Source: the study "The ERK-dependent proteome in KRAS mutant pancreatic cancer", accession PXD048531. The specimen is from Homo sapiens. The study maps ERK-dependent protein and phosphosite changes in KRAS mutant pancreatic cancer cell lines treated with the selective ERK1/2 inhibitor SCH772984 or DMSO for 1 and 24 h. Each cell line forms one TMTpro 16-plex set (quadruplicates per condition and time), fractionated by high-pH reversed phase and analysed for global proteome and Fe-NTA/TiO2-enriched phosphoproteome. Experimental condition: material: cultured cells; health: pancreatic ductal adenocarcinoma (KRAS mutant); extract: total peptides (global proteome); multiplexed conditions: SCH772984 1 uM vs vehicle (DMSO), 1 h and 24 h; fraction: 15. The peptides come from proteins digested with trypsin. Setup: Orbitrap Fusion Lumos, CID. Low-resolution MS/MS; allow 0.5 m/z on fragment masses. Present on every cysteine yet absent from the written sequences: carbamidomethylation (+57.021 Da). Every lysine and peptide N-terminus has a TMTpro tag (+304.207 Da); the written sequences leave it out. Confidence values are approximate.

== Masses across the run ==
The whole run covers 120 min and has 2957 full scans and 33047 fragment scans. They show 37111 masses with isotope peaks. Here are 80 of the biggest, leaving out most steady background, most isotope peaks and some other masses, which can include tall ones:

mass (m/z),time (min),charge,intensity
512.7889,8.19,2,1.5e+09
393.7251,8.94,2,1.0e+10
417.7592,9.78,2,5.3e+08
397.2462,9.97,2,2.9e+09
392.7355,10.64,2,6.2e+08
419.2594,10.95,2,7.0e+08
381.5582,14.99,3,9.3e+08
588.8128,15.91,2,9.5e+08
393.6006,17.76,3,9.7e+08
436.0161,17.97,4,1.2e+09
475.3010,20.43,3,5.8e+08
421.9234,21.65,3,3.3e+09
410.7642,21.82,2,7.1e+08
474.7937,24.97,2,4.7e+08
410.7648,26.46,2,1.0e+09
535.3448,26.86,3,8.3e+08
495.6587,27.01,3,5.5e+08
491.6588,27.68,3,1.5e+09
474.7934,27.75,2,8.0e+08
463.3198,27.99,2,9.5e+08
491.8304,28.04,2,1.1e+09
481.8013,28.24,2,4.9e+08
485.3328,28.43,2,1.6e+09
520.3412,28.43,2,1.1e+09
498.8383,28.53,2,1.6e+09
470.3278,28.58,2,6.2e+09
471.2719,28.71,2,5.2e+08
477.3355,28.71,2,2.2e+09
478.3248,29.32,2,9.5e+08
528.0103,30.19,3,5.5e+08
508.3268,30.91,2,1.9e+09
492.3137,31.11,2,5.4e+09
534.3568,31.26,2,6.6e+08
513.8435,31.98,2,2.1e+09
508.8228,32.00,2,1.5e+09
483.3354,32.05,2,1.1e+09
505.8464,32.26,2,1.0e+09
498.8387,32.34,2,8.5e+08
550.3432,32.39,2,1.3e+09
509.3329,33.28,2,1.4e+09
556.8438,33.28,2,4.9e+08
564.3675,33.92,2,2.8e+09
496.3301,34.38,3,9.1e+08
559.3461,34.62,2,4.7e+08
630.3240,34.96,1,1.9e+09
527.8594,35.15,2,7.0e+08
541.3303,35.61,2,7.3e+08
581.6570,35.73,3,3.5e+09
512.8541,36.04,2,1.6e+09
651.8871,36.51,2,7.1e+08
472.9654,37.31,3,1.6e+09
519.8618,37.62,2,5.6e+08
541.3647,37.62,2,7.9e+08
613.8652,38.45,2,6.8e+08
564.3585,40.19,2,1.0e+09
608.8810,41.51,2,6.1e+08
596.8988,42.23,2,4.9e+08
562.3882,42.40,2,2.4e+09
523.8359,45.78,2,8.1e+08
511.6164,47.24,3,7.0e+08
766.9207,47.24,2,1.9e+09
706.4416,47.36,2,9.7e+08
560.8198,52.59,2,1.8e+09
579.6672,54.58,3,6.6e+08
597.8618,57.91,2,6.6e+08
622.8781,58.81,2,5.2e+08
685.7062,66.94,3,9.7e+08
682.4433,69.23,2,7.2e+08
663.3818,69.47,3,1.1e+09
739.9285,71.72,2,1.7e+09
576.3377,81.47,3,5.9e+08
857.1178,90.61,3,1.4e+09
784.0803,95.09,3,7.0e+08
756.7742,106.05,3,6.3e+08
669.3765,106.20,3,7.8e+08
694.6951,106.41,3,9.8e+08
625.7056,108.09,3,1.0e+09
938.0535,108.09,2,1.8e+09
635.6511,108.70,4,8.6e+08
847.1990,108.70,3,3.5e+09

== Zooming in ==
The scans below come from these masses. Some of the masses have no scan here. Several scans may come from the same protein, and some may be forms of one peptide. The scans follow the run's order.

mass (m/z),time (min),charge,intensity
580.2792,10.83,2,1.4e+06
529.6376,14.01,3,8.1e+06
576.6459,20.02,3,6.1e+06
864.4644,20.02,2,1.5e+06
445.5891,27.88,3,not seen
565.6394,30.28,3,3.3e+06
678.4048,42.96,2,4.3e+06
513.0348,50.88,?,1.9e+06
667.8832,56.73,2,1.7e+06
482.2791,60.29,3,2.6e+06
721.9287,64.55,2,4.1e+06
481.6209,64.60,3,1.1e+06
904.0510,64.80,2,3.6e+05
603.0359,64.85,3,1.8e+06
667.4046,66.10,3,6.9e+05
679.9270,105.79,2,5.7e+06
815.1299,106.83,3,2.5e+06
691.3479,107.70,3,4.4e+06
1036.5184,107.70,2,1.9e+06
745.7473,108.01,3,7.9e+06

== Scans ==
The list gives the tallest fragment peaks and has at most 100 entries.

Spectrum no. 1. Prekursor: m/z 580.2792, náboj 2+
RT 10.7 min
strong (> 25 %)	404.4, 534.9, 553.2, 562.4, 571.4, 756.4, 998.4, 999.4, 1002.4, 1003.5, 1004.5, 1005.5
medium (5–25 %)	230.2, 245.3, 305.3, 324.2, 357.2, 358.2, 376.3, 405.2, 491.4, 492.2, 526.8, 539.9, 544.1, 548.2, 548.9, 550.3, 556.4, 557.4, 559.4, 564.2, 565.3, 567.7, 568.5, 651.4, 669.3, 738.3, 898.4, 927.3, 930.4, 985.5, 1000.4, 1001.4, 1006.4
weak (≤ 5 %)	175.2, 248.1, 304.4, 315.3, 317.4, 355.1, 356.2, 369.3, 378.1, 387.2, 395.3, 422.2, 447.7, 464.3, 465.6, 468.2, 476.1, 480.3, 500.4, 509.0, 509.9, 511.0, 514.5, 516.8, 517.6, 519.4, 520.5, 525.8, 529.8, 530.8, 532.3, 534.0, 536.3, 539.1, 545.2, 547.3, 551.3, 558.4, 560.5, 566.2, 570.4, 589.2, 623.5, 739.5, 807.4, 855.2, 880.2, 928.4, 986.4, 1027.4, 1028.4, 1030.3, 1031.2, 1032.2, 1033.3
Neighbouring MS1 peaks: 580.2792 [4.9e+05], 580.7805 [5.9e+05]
Assigned peaks:
  175.2 y1
  376.3 a1
  404.4 b1
  422.2 y3
  491.4 b2
  571.4 p-H2O 2+
  623.5 a3
  651.4 b3
  669.3 y5
  738.3 y6-H2O or b4
  756.4 y6
  898.4 b5
  985.5 b6
  986.4 b6 13C
Candidate: VSCSCSR - very high
From: Mediator of RNA polymerase II transcription subunit 13-like (MED13L, Q71F56)

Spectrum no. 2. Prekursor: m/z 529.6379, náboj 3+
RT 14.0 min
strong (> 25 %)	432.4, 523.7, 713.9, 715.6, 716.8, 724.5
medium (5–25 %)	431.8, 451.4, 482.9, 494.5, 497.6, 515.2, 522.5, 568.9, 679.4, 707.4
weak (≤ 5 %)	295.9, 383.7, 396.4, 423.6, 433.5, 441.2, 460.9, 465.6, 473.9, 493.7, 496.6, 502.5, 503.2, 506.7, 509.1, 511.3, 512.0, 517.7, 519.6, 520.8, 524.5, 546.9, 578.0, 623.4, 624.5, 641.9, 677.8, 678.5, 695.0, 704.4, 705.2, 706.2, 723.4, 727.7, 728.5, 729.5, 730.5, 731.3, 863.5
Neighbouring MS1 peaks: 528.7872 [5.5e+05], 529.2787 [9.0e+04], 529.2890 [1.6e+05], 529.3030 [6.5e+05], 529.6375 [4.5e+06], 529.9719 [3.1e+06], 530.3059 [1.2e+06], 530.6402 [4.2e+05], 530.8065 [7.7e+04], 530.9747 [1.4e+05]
Assigned peaks:
  432.4 b5 2+
  451.4 y1
  482.9 b6 2+
  522.5 y2
  523.7 p-H2O 3+
  568.9 b8 2+
  623.4 y3
  624.5 y3 13C
  707.4 y4-NH3
  724.5 y4
  730.5 b4-H2O
  731.3 b4-H2O 13C
  863.5 b5
Candidate: REGTDTTAK - very high
From: Dynactin subunit 1 (DCTN1, Q14203)

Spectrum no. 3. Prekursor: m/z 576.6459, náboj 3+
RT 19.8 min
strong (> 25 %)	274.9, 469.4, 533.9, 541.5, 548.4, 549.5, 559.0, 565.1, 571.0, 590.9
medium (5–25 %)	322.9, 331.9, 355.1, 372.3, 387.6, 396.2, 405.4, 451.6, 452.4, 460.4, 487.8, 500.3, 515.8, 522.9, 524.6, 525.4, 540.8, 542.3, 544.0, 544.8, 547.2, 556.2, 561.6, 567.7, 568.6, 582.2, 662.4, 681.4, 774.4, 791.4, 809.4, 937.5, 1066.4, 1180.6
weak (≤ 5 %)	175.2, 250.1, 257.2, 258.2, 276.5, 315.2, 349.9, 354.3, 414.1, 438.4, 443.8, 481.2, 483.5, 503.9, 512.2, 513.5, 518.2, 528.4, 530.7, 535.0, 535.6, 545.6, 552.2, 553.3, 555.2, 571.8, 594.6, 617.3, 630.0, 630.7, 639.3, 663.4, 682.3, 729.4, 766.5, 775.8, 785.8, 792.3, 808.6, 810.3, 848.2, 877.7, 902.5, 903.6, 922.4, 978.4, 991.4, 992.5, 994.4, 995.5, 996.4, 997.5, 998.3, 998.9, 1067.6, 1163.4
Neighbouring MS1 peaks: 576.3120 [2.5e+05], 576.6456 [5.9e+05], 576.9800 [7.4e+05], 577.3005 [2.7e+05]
Assigned peaks:
  274.9 y2 2+
  331.9 y3 2+
  396.2 y4 2+ or b4-H2O 2+
  405.4 b4 2+
  460.4 y5 2+ or b5-H2O 2+
  469.4 b5 2+
  524.6 y6 2+
  533.9 b6 2+
  548.4 y2
  549.5 y2 13C
  553.3 b2
  571.0 p-H2O 3+
  590.9 b7 2+
  662.4 y3
  681.4 b3
  682.3 b3 13C
  809.4 b4
  810.3 b4 13C
  937.5 b5
  1066.4 b6
  1067.6 b6 13C
  1180.6 b7
Candidate: M[Oxidation]TQQQENPK - very high
From: Protein flightless-1 homolog (FLII, Q13045)

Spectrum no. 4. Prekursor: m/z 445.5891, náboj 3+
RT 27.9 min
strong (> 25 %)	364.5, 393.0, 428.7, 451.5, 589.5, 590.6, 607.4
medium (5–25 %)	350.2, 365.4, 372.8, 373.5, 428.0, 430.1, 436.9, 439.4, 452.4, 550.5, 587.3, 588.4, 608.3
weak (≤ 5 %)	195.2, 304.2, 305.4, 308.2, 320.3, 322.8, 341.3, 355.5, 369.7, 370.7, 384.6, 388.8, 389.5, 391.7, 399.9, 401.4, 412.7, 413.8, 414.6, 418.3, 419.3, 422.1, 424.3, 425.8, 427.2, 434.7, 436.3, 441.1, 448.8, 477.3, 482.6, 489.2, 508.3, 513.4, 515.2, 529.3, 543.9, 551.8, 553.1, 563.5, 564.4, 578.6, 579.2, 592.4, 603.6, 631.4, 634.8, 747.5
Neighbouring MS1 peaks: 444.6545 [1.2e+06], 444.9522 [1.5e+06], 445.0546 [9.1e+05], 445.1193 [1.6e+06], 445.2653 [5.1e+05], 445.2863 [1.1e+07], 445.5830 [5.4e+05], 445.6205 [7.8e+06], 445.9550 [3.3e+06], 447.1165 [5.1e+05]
Assigned peaks: no assignments
Candidate: no confident match

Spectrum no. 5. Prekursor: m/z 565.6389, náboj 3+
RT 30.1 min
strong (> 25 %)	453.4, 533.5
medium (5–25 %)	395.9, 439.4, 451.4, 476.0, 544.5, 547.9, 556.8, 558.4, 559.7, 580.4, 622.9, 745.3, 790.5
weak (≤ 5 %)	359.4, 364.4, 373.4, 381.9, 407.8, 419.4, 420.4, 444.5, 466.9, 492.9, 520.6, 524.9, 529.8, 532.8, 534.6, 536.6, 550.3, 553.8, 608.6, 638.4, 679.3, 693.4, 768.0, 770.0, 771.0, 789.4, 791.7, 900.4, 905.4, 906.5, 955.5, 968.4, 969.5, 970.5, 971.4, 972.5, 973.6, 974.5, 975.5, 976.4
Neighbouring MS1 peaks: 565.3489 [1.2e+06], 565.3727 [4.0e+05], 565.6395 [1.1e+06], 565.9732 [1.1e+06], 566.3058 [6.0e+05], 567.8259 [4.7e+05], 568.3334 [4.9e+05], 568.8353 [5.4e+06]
Assigned peaks:
  373.4 b4 2+
  395.9 y4 2+
  451.4 y1
  453.4 b5 2+
  476.0 y5 2+
  544.5 y6 2+
  558.4 b7 2+
  622.9 b8 2+
  638.4 y8 2+
  745.3 b4
  790.5 y4
  791.7 y4 13C
  905.4 b5
  906.5 b5 13C
Candidate: DSTHCPLEK - very high
From: Vacuolar protein sorting-associated protein 41 homolog (VPS41, P49754)

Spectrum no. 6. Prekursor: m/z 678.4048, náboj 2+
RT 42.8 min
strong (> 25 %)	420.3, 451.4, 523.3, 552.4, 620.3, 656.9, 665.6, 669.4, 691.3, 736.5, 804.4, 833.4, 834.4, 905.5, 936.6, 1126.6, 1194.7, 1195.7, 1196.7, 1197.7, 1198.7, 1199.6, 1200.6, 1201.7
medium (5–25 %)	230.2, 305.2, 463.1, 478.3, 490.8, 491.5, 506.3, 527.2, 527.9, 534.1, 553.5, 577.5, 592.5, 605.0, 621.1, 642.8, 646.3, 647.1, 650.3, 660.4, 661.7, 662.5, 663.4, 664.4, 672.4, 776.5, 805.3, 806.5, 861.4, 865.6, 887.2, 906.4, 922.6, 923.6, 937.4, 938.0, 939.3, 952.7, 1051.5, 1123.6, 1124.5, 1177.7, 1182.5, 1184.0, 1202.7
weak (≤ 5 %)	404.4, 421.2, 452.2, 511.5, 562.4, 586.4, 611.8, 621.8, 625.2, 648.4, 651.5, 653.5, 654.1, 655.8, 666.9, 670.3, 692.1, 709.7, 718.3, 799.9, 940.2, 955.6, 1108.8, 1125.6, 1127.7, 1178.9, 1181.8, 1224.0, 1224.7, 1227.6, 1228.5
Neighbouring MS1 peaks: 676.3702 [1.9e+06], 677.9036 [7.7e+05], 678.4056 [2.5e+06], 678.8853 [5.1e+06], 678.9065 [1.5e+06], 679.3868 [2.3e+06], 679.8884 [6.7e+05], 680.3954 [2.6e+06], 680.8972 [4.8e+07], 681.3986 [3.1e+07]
Assigned peaks:
  420.3 b1
  421.2 b1 13C
  451.4 y1
  452.2 y1 13C
  552.4 y2
  553.5 y2 13C
  620.3 b3
  621.1 b3 13C
  663.4 a4
  665.6 y3
  669.4 p-H2O 2+
  691.3 b4
  736.5 y4
  776.5 a5
  804.4 b5
  805.3 b5 13C
  865.6 y5
  905.5 b6
  906.4 b6 13C
  936.6 y6
  937.4 y6 13C
Candidate: DAEALTK - very high
From: Cleavage and polyadenylation specificity factor subunit 1 (CPSF1, Q10570)

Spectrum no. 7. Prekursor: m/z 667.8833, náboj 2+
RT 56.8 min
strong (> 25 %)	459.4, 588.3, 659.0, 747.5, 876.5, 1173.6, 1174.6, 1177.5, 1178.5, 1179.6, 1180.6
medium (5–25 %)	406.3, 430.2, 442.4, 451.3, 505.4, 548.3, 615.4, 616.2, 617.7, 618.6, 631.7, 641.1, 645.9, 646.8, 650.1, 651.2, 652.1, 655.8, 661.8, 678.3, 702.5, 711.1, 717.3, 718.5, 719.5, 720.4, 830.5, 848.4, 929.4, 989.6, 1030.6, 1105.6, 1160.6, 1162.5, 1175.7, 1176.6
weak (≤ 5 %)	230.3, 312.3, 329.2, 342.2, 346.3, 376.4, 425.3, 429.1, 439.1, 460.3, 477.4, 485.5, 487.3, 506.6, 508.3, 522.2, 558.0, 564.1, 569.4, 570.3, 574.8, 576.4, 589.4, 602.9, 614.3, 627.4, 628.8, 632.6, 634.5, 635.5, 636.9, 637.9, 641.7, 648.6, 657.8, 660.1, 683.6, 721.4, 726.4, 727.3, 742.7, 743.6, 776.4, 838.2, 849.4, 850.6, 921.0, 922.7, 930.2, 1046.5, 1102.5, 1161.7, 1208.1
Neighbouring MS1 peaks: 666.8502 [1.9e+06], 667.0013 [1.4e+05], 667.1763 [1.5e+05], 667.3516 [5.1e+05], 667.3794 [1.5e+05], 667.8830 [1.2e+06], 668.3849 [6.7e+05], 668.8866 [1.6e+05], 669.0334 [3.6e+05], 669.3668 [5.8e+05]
Assigned peaks:
  329.2 y3-NH3
  346.3 y3
  406.3 b1
  459.4 y4
  460.3 y4 13C
  477.4 a2
  487.3 b2-H2O
  505.4 b2
  570.3 y5-H2O
  588.3 y5
  589.4 y5 13C
  659.0 p-H2O 2+
  719.5 a4
  747.5 b4
  830.5 y7
  876.5 b5
  929.4 y8
  930.2 y8 13C
  989.6 b6
  1046.5 b7
  1160.6 b8
  1161.7 b8 13C
Candidate: TVLEEIGNR - very high
From: G2/mitotic-specific cyclin-B2 (CCNB2, O95067)

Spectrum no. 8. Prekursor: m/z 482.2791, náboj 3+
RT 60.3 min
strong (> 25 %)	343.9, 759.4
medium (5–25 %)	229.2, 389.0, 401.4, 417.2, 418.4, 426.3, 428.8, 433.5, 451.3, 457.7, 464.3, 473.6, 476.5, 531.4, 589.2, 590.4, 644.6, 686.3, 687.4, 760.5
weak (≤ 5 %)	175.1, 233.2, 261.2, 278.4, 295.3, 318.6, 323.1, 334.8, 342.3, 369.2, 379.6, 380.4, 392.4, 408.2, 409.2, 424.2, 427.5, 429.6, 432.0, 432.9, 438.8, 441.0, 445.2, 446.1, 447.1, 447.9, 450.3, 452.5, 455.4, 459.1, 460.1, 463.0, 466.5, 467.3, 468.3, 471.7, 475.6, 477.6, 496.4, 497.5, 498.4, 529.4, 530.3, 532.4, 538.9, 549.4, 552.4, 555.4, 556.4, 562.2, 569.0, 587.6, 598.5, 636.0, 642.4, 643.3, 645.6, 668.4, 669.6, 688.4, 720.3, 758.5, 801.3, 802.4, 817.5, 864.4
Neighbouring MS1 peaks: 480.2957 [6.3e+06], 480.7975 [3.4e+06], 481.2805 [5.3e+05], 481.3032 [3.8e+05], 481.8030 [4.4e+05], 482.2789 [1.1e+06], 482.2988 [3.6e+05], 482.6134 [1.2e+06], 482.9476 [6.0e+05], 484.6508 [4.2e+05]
Assigned peaks:
  343.9 y6 2+
  369.2 y3
  401.4 y7 2+
  408.2 y4-H2O
  418.4 b1
  426.3 y4
  427.5 y4 13C
  428.8 b5 2+
  457.7 y8 2+
  476.5 p-H2O 3+
  531.4 b2
  532.4 b2 13C
  589.2 y5
  636.0 b9 2+
  644.6 b3
  645.6 b3 13C
  686.3 y6
  687.4 y6 13C
  759.4 b4
  760.5 b4 13C
  801.3 y7
  802.4 y7 13C
Candidate: LLLDPYGGHR - very high
From: Mediator of RNA polymerase II transcription subunit 13-like (MED13L, Q71F56)

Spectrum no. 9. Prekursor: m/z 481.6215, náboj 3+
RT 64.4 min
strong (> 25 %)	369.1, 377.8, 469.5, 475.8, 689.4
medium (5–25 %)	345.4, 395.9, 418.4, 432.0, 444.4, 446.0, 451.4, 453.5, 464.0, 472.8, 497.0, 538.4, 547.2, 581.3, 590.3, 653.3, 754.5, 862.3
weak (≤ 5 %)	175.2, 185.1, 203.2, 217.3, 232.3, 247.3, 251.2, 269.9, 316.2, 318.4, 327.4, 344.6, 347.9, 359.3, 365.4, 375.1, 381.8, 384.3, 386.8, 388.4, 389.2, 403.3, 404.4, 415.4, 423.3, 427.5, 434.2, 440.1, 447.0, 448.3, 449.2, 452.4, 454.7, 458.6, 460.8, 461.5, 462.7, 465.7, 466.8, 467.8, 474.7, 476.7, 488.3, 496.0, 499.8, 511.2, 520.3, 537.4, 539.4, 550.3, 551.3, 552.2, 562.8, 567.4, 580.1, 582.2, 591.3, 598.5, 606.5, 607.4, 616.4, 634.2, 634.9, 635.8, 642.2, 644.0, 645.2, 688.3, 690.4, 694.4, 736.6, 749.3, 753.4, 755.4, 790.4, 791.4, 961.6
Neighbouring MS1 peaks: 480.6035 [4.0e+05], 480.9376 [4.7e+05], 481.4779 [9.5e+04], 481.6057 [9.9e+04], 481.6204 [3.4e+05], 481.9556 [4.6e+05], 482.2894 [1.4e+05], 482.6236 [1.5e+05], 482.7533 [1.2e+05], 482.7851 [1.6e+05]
Assigned peaks:
  345.4 b3 2+
  369.1 y4-H2O 2+ or y4-NH3 2+
  377.8 y4 2+
  395.9 b4 2+
  444.4 b5-H2O 2+
  451.4 y1
  452.4 y1 13C
  453.5 b5 2+
  475.8 p-H2O 3+
  497.0 b6 2+
  538.4 y2
  539.4 y2 13C
  590.3 b2
  591.3 b2 13C
  653.3 y3
  689.4 b3
  690.4 b3 13C
  754.5 y4
  755.4 y4 13C
  790.4 b4
  791.4 b4 13C
Candidate: WVVTDSK - very high
From: Disco-interacting protein 2 homolog B (DIP2B, Q9P265)

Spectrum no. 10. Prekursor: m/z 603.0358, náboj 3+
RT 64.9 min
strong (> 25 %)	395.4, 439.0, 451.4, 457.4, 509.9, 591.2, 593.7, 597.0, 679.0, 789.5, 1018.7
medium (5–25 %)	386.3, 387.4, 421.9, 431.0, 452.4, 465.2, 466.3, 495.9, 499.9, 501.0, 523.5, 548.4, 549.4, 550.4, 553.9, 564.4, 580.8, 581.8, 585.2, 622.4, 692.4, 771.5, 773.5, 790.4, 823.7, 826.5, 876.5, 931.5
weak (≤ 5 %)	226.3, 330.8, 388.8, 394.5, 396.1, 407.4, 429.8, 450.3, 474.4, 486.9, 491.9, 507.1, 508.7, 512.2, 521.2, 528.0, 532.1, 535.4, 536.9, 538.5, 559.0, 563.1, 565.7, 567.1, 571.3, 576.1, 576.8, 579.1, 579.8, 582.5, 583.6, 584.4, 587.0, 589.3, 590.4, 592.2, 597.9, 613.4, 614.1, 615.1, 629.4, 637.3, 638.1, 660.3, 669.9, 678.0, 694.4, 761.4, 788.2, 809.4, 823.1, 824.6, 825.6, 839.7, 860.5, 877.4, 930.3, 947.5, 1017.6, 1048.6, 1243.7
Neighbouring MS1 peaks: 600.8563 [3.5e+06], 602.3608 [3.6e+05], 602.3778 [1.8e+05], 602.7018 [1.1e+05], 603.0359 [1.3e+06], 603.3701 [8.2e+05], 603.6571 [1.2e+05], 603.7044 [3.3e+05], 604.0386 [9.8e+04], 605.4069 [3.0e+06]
Assigned peaks:
  395.4 y4 2+
  431.0 b6 2+
  439.0 y5 2+
  451.4 y1
  452.4 y1 13C
  457.4 b7-H2O 2+
  466.3 b7 2+
  474.4 y6 2+
  509.9 b8 2+
  564.4 y2
  571.3 b3-H2O
  589.3 b3
  597.0 p-H2O 3+
  660.3 b4
  679.0 b11 2+
  692.4 y3
  773.5 b5
  789.5 y4
  790.4 y4 13C
  860.5 b6
  876.5 y5
  877.4 y5 13C
  931.5 b7
  947.5 y6
  1018.7 b8
  1243.7 b10
Candidate: NAVALSASPQLK - very high
From: DNA topoisomerase 2-binding protein 1 (TOPBP1, Q92547)

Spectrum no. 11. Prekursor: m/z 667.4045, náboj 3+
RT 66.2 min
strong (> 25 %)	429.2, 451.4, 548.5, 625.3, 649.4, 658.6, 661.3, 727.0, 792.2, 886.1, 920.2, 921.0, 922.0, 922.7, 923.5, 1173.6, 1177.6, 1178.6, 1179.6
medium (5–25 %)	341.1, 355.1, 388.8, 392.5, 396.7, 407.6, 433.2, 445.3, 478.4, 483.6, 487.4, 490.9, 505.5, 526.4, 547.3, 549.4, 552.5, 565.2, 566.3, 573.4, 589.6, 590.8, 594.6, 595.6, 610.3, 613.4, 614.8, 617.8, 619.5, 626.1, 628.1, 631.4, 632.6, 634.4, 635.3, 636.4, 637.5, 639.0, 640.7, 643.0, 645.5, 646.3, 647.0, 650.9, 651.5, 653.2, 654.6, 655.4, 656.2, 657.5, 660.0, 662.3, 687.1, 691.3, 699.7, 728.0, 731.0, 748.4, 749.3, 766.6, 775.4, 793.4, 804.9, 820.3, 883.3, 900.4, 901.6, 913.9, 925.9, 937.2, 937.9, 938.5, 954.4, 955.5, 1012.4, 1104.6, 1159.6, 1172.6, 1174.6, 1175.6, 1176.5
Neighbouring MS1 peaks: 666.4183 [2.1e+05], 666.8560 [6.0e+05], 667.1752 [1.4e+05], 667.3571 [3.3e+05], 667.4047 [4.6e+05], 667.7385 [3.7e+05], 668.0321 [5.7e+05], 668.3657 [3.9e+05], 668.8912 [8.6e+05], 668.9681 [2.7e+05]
Assigned peaks:
  451.4 y1
  487.4 b2-H2O
  490.9 y3 2+
  526.4 y4 2+
  548.5 y2
  549.4 y2 13C
  590.8 y5 2+
  655.4 y6 2+
  661.3 p-H2O 3+
  691.3 b3
  727.0 b7 2+
  748.4 y7 2+
  766.6 b8-H2O 2+
  775.4 b8 2+
  820.3 b4
Candidate: SIWEEAKPK - very high
From: Intraflagellar transport protein 172 homolog (IFT172, Q9UG01)

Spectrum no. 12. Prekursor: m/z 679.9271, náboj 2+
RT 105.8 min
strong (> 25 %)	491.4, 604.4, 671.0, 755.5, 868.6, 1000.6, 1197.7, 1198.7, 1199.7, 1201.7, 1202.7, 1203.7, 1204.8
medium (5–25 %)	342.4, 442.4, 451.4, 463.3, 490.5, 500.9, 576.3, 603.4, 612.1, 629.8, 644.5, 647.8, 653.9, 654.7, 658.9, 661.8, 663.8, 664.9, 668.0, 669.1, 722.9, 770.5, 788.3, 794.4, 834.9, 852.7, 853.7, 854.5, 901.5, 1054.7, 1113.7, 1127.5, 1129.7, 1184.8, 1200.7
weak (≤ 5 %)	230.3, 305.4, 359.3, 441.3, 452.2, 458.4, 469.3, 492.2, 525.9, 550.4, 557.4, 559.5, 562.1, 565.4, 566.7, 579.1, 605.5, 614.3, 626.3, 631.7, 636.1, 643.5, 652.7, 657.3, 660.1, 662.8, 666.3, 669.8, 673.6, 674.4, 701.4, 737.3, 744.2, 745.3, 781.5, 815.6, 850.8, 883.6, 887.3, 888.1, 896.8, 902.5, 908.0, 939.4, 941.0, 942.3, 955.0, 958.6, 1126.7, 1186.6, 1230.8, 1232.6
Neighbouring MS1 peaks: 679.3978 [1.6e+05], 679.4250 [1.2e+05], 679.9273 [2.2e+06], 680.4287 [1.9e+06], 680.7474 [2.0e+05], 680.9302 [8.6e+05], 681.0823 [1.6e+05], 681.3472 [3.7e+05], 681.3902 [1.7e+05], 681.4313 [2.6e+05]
Assigned peaks:
  359.3 y3
  441.3 y4-NH3
  458.4 y4
  463.3 a1
  491.4 b1
  492.2 b1 13C
  576.3 a2
  604.4 b2
  605.5 b2 13C
  671.0 p-H2O 2+
  701.4 b3
  755.5 y7
  770.5 b4-H2O
  868.6 y8
  883.6 b5-H2O
  901.5 b5
  902.5 b5 13C
  1000.6 b6
  1113.7 b7
  1184.8 b8
Candidate: WLPSLVLAR - very high
From: Equilibrative nucleoside transporter 1 (SLC29A1, Q99808)

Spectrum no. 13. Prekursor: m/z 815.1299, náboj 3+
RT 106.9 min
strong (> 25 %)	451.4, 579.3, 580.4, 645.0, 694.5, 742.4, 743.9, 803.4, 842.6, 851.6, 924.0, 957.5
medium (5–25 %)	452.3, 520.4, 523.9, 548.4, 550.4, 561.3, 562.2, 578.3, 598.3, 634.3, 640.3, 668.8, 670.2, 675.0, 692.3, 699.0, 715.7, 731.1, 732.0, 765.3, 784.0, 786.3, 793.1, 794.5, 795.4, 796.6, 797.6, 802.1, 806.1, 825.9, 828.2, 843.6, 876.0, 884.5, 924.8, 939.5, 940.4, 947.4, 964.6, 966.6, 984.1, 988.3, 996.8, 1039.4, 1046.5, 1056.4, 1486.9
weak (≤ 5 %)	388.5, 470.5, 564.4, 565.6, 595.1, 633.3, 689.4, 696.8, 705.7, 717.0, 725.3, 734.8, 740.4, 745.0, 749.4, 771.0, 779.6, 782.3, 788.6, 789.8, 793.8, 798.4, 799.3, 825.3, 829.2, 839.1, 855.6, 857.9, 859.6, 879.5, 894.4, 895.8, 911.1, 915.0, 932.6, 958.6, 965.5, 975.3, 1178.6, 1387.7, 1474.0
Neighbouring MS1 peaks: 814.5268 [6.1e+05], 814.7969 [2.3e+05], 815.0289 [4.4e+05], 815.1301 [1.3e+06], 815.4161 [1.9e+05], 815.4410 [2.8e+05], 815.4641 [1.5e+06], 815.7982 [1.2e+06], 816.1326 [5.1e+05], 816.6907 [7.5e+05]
Assigned peaks:
  451.4 y1
  452.3 y1 13C
  523.9 b7 2+
  562.2 y2-NH3
  579.3 y2
  634.3 b3
  645.0 b9 2+
  694.5 b10 2+
  742.4 y3
  743.9 b11 2+
  765.3 b4
  842.6 b13-H2O 2+
  851.6 b13 2+
  924.0 b14-H2O 2+
  939.5 y5-H2O
  940.4 y5-H2O 13C
  957.5 y5
  958.6 y5 13C
  996.8 b15 2+
  1046.5 b7
  1387.7 b10
  1486.9 b11
Candidate: TEVMPLALEVVNTYQK - very high
From: Very large A-kinase anchor protein (CRYBG3, Q68DQ2)

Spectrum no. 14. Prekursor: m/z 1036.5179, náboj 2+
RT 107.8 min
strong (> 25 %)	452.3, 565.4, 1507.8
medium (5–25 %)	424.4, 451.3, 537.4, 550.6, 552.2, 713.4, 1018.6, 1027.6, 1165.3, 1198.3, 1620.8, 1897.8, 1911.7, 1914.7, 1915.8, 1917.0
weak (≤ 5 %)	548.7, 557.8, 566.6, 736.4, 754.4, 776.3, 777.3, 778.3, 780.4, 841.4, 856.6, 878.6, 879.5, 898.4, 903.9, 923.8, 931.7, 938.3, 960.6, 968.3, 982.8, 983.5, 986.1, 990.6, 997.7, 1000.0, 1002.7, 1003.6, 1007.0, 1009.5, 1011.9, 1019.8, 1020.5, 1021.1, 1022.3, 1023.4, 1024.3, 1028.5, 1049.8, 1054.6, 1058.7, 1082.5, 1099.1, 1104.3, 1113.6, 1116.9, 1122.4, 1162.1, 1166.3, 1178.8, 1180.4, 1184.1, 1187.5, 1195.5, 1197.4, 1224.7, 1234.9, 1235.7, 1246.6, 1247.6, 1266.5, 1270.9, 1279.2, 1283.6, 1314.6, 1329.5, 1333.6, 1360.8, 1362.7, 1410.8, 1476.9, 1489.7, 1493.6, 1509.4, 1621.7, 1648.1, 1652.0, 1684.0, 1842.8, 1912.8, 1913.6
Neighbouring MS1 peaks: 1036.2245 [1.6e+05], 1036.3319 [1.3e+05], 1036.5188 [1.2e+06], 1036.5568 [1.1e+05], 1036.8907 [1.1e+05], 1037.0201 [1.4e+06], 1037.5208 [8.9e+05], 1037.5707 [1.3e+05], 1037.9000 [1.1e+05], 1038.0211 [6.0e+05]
Assigned peaks:
  452.3 b1
  537.4 a2
  552.2 y4
  565.4 b2
  780.4 y6
  968.3 y8
  990.6 b7
  1027.6 p-H2O 2+
  1195.5 y10
  1266.5 y11
  1489.7 y14-H2O
  1507.8 y14
  1620.8 y15
  1621.7 y15 13C
  1897.8 b15
Candidate: FIPGSALNGMVEMMDR - very high
From: Isoleucine--tRNA ligase, mitochondrial (IARS2, Q9NSE4)

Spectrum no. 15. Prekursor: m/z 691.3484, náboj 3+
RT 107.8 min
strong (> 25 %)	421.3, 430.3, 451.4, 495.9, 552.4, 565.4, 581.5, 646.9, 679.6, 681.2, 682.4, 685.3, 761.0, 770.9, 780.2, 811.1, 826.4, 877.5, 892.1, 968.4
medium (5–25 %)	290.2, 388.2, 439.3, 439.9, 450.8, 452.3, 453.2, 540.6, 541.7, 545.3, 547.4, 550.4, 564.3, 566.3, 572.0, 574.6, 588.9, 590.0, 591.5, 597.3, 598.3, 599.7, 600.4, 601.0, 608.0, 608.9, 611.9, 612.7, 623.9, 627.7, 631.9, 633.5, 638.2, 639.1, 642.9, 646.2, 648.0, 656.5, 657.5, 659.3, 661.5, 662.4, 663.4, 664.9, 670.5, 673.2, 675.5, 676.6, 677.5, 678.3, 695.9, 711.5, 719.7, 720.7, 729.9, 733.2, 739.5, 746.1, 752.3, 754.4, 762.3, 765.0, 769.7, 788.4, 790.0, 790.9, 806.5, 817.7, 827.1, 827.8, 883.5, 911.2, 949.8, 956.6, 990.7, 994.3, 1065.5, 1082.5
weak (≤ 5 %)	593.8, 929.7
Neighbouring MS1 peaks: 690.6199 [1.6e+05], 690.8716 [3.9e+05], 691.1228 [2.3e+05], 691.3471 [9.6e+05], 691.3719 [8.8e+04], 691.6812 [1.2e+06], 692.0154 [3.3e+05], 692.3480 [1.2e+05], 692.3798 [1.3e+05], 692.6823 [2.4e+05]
Same neutral mass as scan 14, in a different charge state and at about the same time. Shared peaks include that scan's b2, b7, y4, y6 and y8.
Assigned peaks:
  290.2 y2
  421.3 y3
  547.4 b2-H2O
  552.4 y4
  565.4 b2
  566.3 b2 13C
  581.5 b9 2+
  598.3 y10 2+
  646.9 b10 2+
  662.4 b3
  677.5 y12 2+
  681.2 y5
  682.4 y5 13C
  685.3 p-H2O 3+
  754.4 y14 2+
  761.0 b12 2+
  762.3 y6-H2O
  780.2 y6
  806.5 b5
  811.1 y15 2+
  826.4 b13 2+
  877.5 b6
  892.1 b14 2+
  911.2 y7
  968.4 y8
  990.7 b7
  1082.5 y9
Candidate: FIPGSALNGMVEMMDR - very high
From: Isoleucine--tRNA ligase, mitochondrial (IARS2, Q9NSE4)

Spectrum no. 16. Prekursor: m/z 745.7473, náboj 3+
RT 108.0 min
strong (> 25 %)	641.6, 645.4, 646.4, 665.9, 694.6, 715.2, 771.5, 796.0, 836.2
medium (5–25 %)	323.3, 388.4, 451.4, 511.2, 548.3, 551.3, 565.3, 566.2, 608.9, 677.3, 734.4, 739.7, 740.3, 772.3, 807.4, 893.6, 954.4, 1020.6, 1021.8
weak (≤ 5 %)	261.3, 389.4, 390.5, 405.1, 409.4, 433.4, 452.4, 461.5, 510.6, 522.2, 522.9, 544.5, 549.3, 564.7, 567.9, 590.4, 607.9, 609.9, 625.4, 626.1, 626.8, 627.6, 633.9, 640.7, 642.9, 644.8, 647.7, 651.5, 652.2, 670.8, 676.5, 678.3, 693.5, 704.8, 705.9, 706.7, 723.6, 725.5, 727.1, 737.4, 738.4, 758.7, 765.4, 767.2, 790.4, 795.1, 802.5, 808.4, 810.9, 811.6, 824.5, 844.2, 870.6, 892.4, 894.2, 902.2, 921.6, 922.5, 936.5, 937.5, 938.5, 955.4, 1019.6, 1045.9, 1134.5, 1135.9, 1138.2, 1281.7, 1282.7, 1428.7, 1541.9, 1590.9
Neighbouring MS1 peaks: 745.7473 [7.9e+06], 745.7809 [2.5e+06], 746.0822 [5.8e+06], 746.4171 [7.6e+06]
Assigned peaks:
  451.4 y1
  452.4 y1 13C
  548.3 b2
  549.3 b2 13C
  551.3 y6 2+
  565.3 y2
  566.2 y2 13C
  567.9 b7 2+
  641.6 b8 2+
  645.4 b3
  676.5 y3-H2O
  677.3 y3-NH3
  678.3 y3-NH3 13C
  694.6 y3
  715.2 b9 2+
  771.5 b10 2+
  796.0 y10 2+
  807.4 y4
  836.2 b11 2+
  902.2 y12 2+
  921.6 b5
  922.5 b5 13C
  937.5 y5-NH3
  1020.6 b6
  1281.7 b8
  1282.7 b8 13C
  1541.9 b10
  1590.9 y10
Candidate: QDPYLVNFFLENK - very high
From: FHF complex subunit HOOK interacting protein 2A (FHIP2A, Q5W0V3)

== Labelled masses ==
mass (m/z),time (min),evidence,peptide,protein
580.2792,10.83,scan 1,VSCSCSR,MED13L
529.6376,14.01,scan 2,REGTDTTAK,DCTN1
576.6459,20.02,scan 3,M[Oxidation]TQQQENPK,FLII
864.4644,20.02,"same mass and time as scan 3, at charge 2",M[Oxidation]TQQQENPK,FLII
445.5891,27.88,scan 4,unknown,-
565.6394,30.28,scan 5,DSTHCPLEK,VPS41
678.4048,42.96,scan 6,DAEALTK,CPSF1
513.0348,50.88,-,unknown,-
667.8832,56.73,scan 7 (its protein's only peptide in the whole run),TVLEEIGNR,CCNB2 (rests on one peptide)
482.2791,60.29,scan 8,LLLDPYGGHR,MED13L
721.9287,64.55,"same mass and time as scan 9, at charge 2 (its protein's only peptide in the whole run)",WVVTDSK,DIP2B (rests on one peptide)
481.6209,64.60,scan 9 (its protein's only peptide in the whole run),WVVTDSK,DIP2B (rests on one peptide)
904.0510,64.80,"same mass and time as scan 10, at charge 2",NAVALSASPQLK,TOPBP1
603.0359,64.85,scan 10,NAVALSASPQLK,TOPBP1
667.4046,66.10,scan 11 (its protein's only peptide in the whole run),SIWEEAKPK,IFT172 (rests on one peptide)
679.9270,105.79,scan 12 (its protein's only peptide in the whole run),WLPSLVLAR,SLC29A1 (rests on one peptide)
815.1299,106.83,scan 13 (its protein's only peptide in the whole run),TEVMPLALEVVNTYQK,CRYBG3 (rests on one peptide)
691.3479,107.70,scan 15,FIPGSALNGMVEMMDR,IARS2
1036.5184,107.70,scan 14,FIPGSALNGMVEMMDR,IARS2
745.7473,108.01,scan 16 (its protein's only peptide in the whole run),QDPYLVNFFLENK,FHIP2A (rests on one peptide)

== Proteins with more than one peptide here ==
- Scans 1 and 8: 2 peptides of Mediator of RNA polymerase II transcription subunit 13-like (MED13L, Q71F56). These scans cover residues 421-427 and 1407-1416 of its 2210 residues.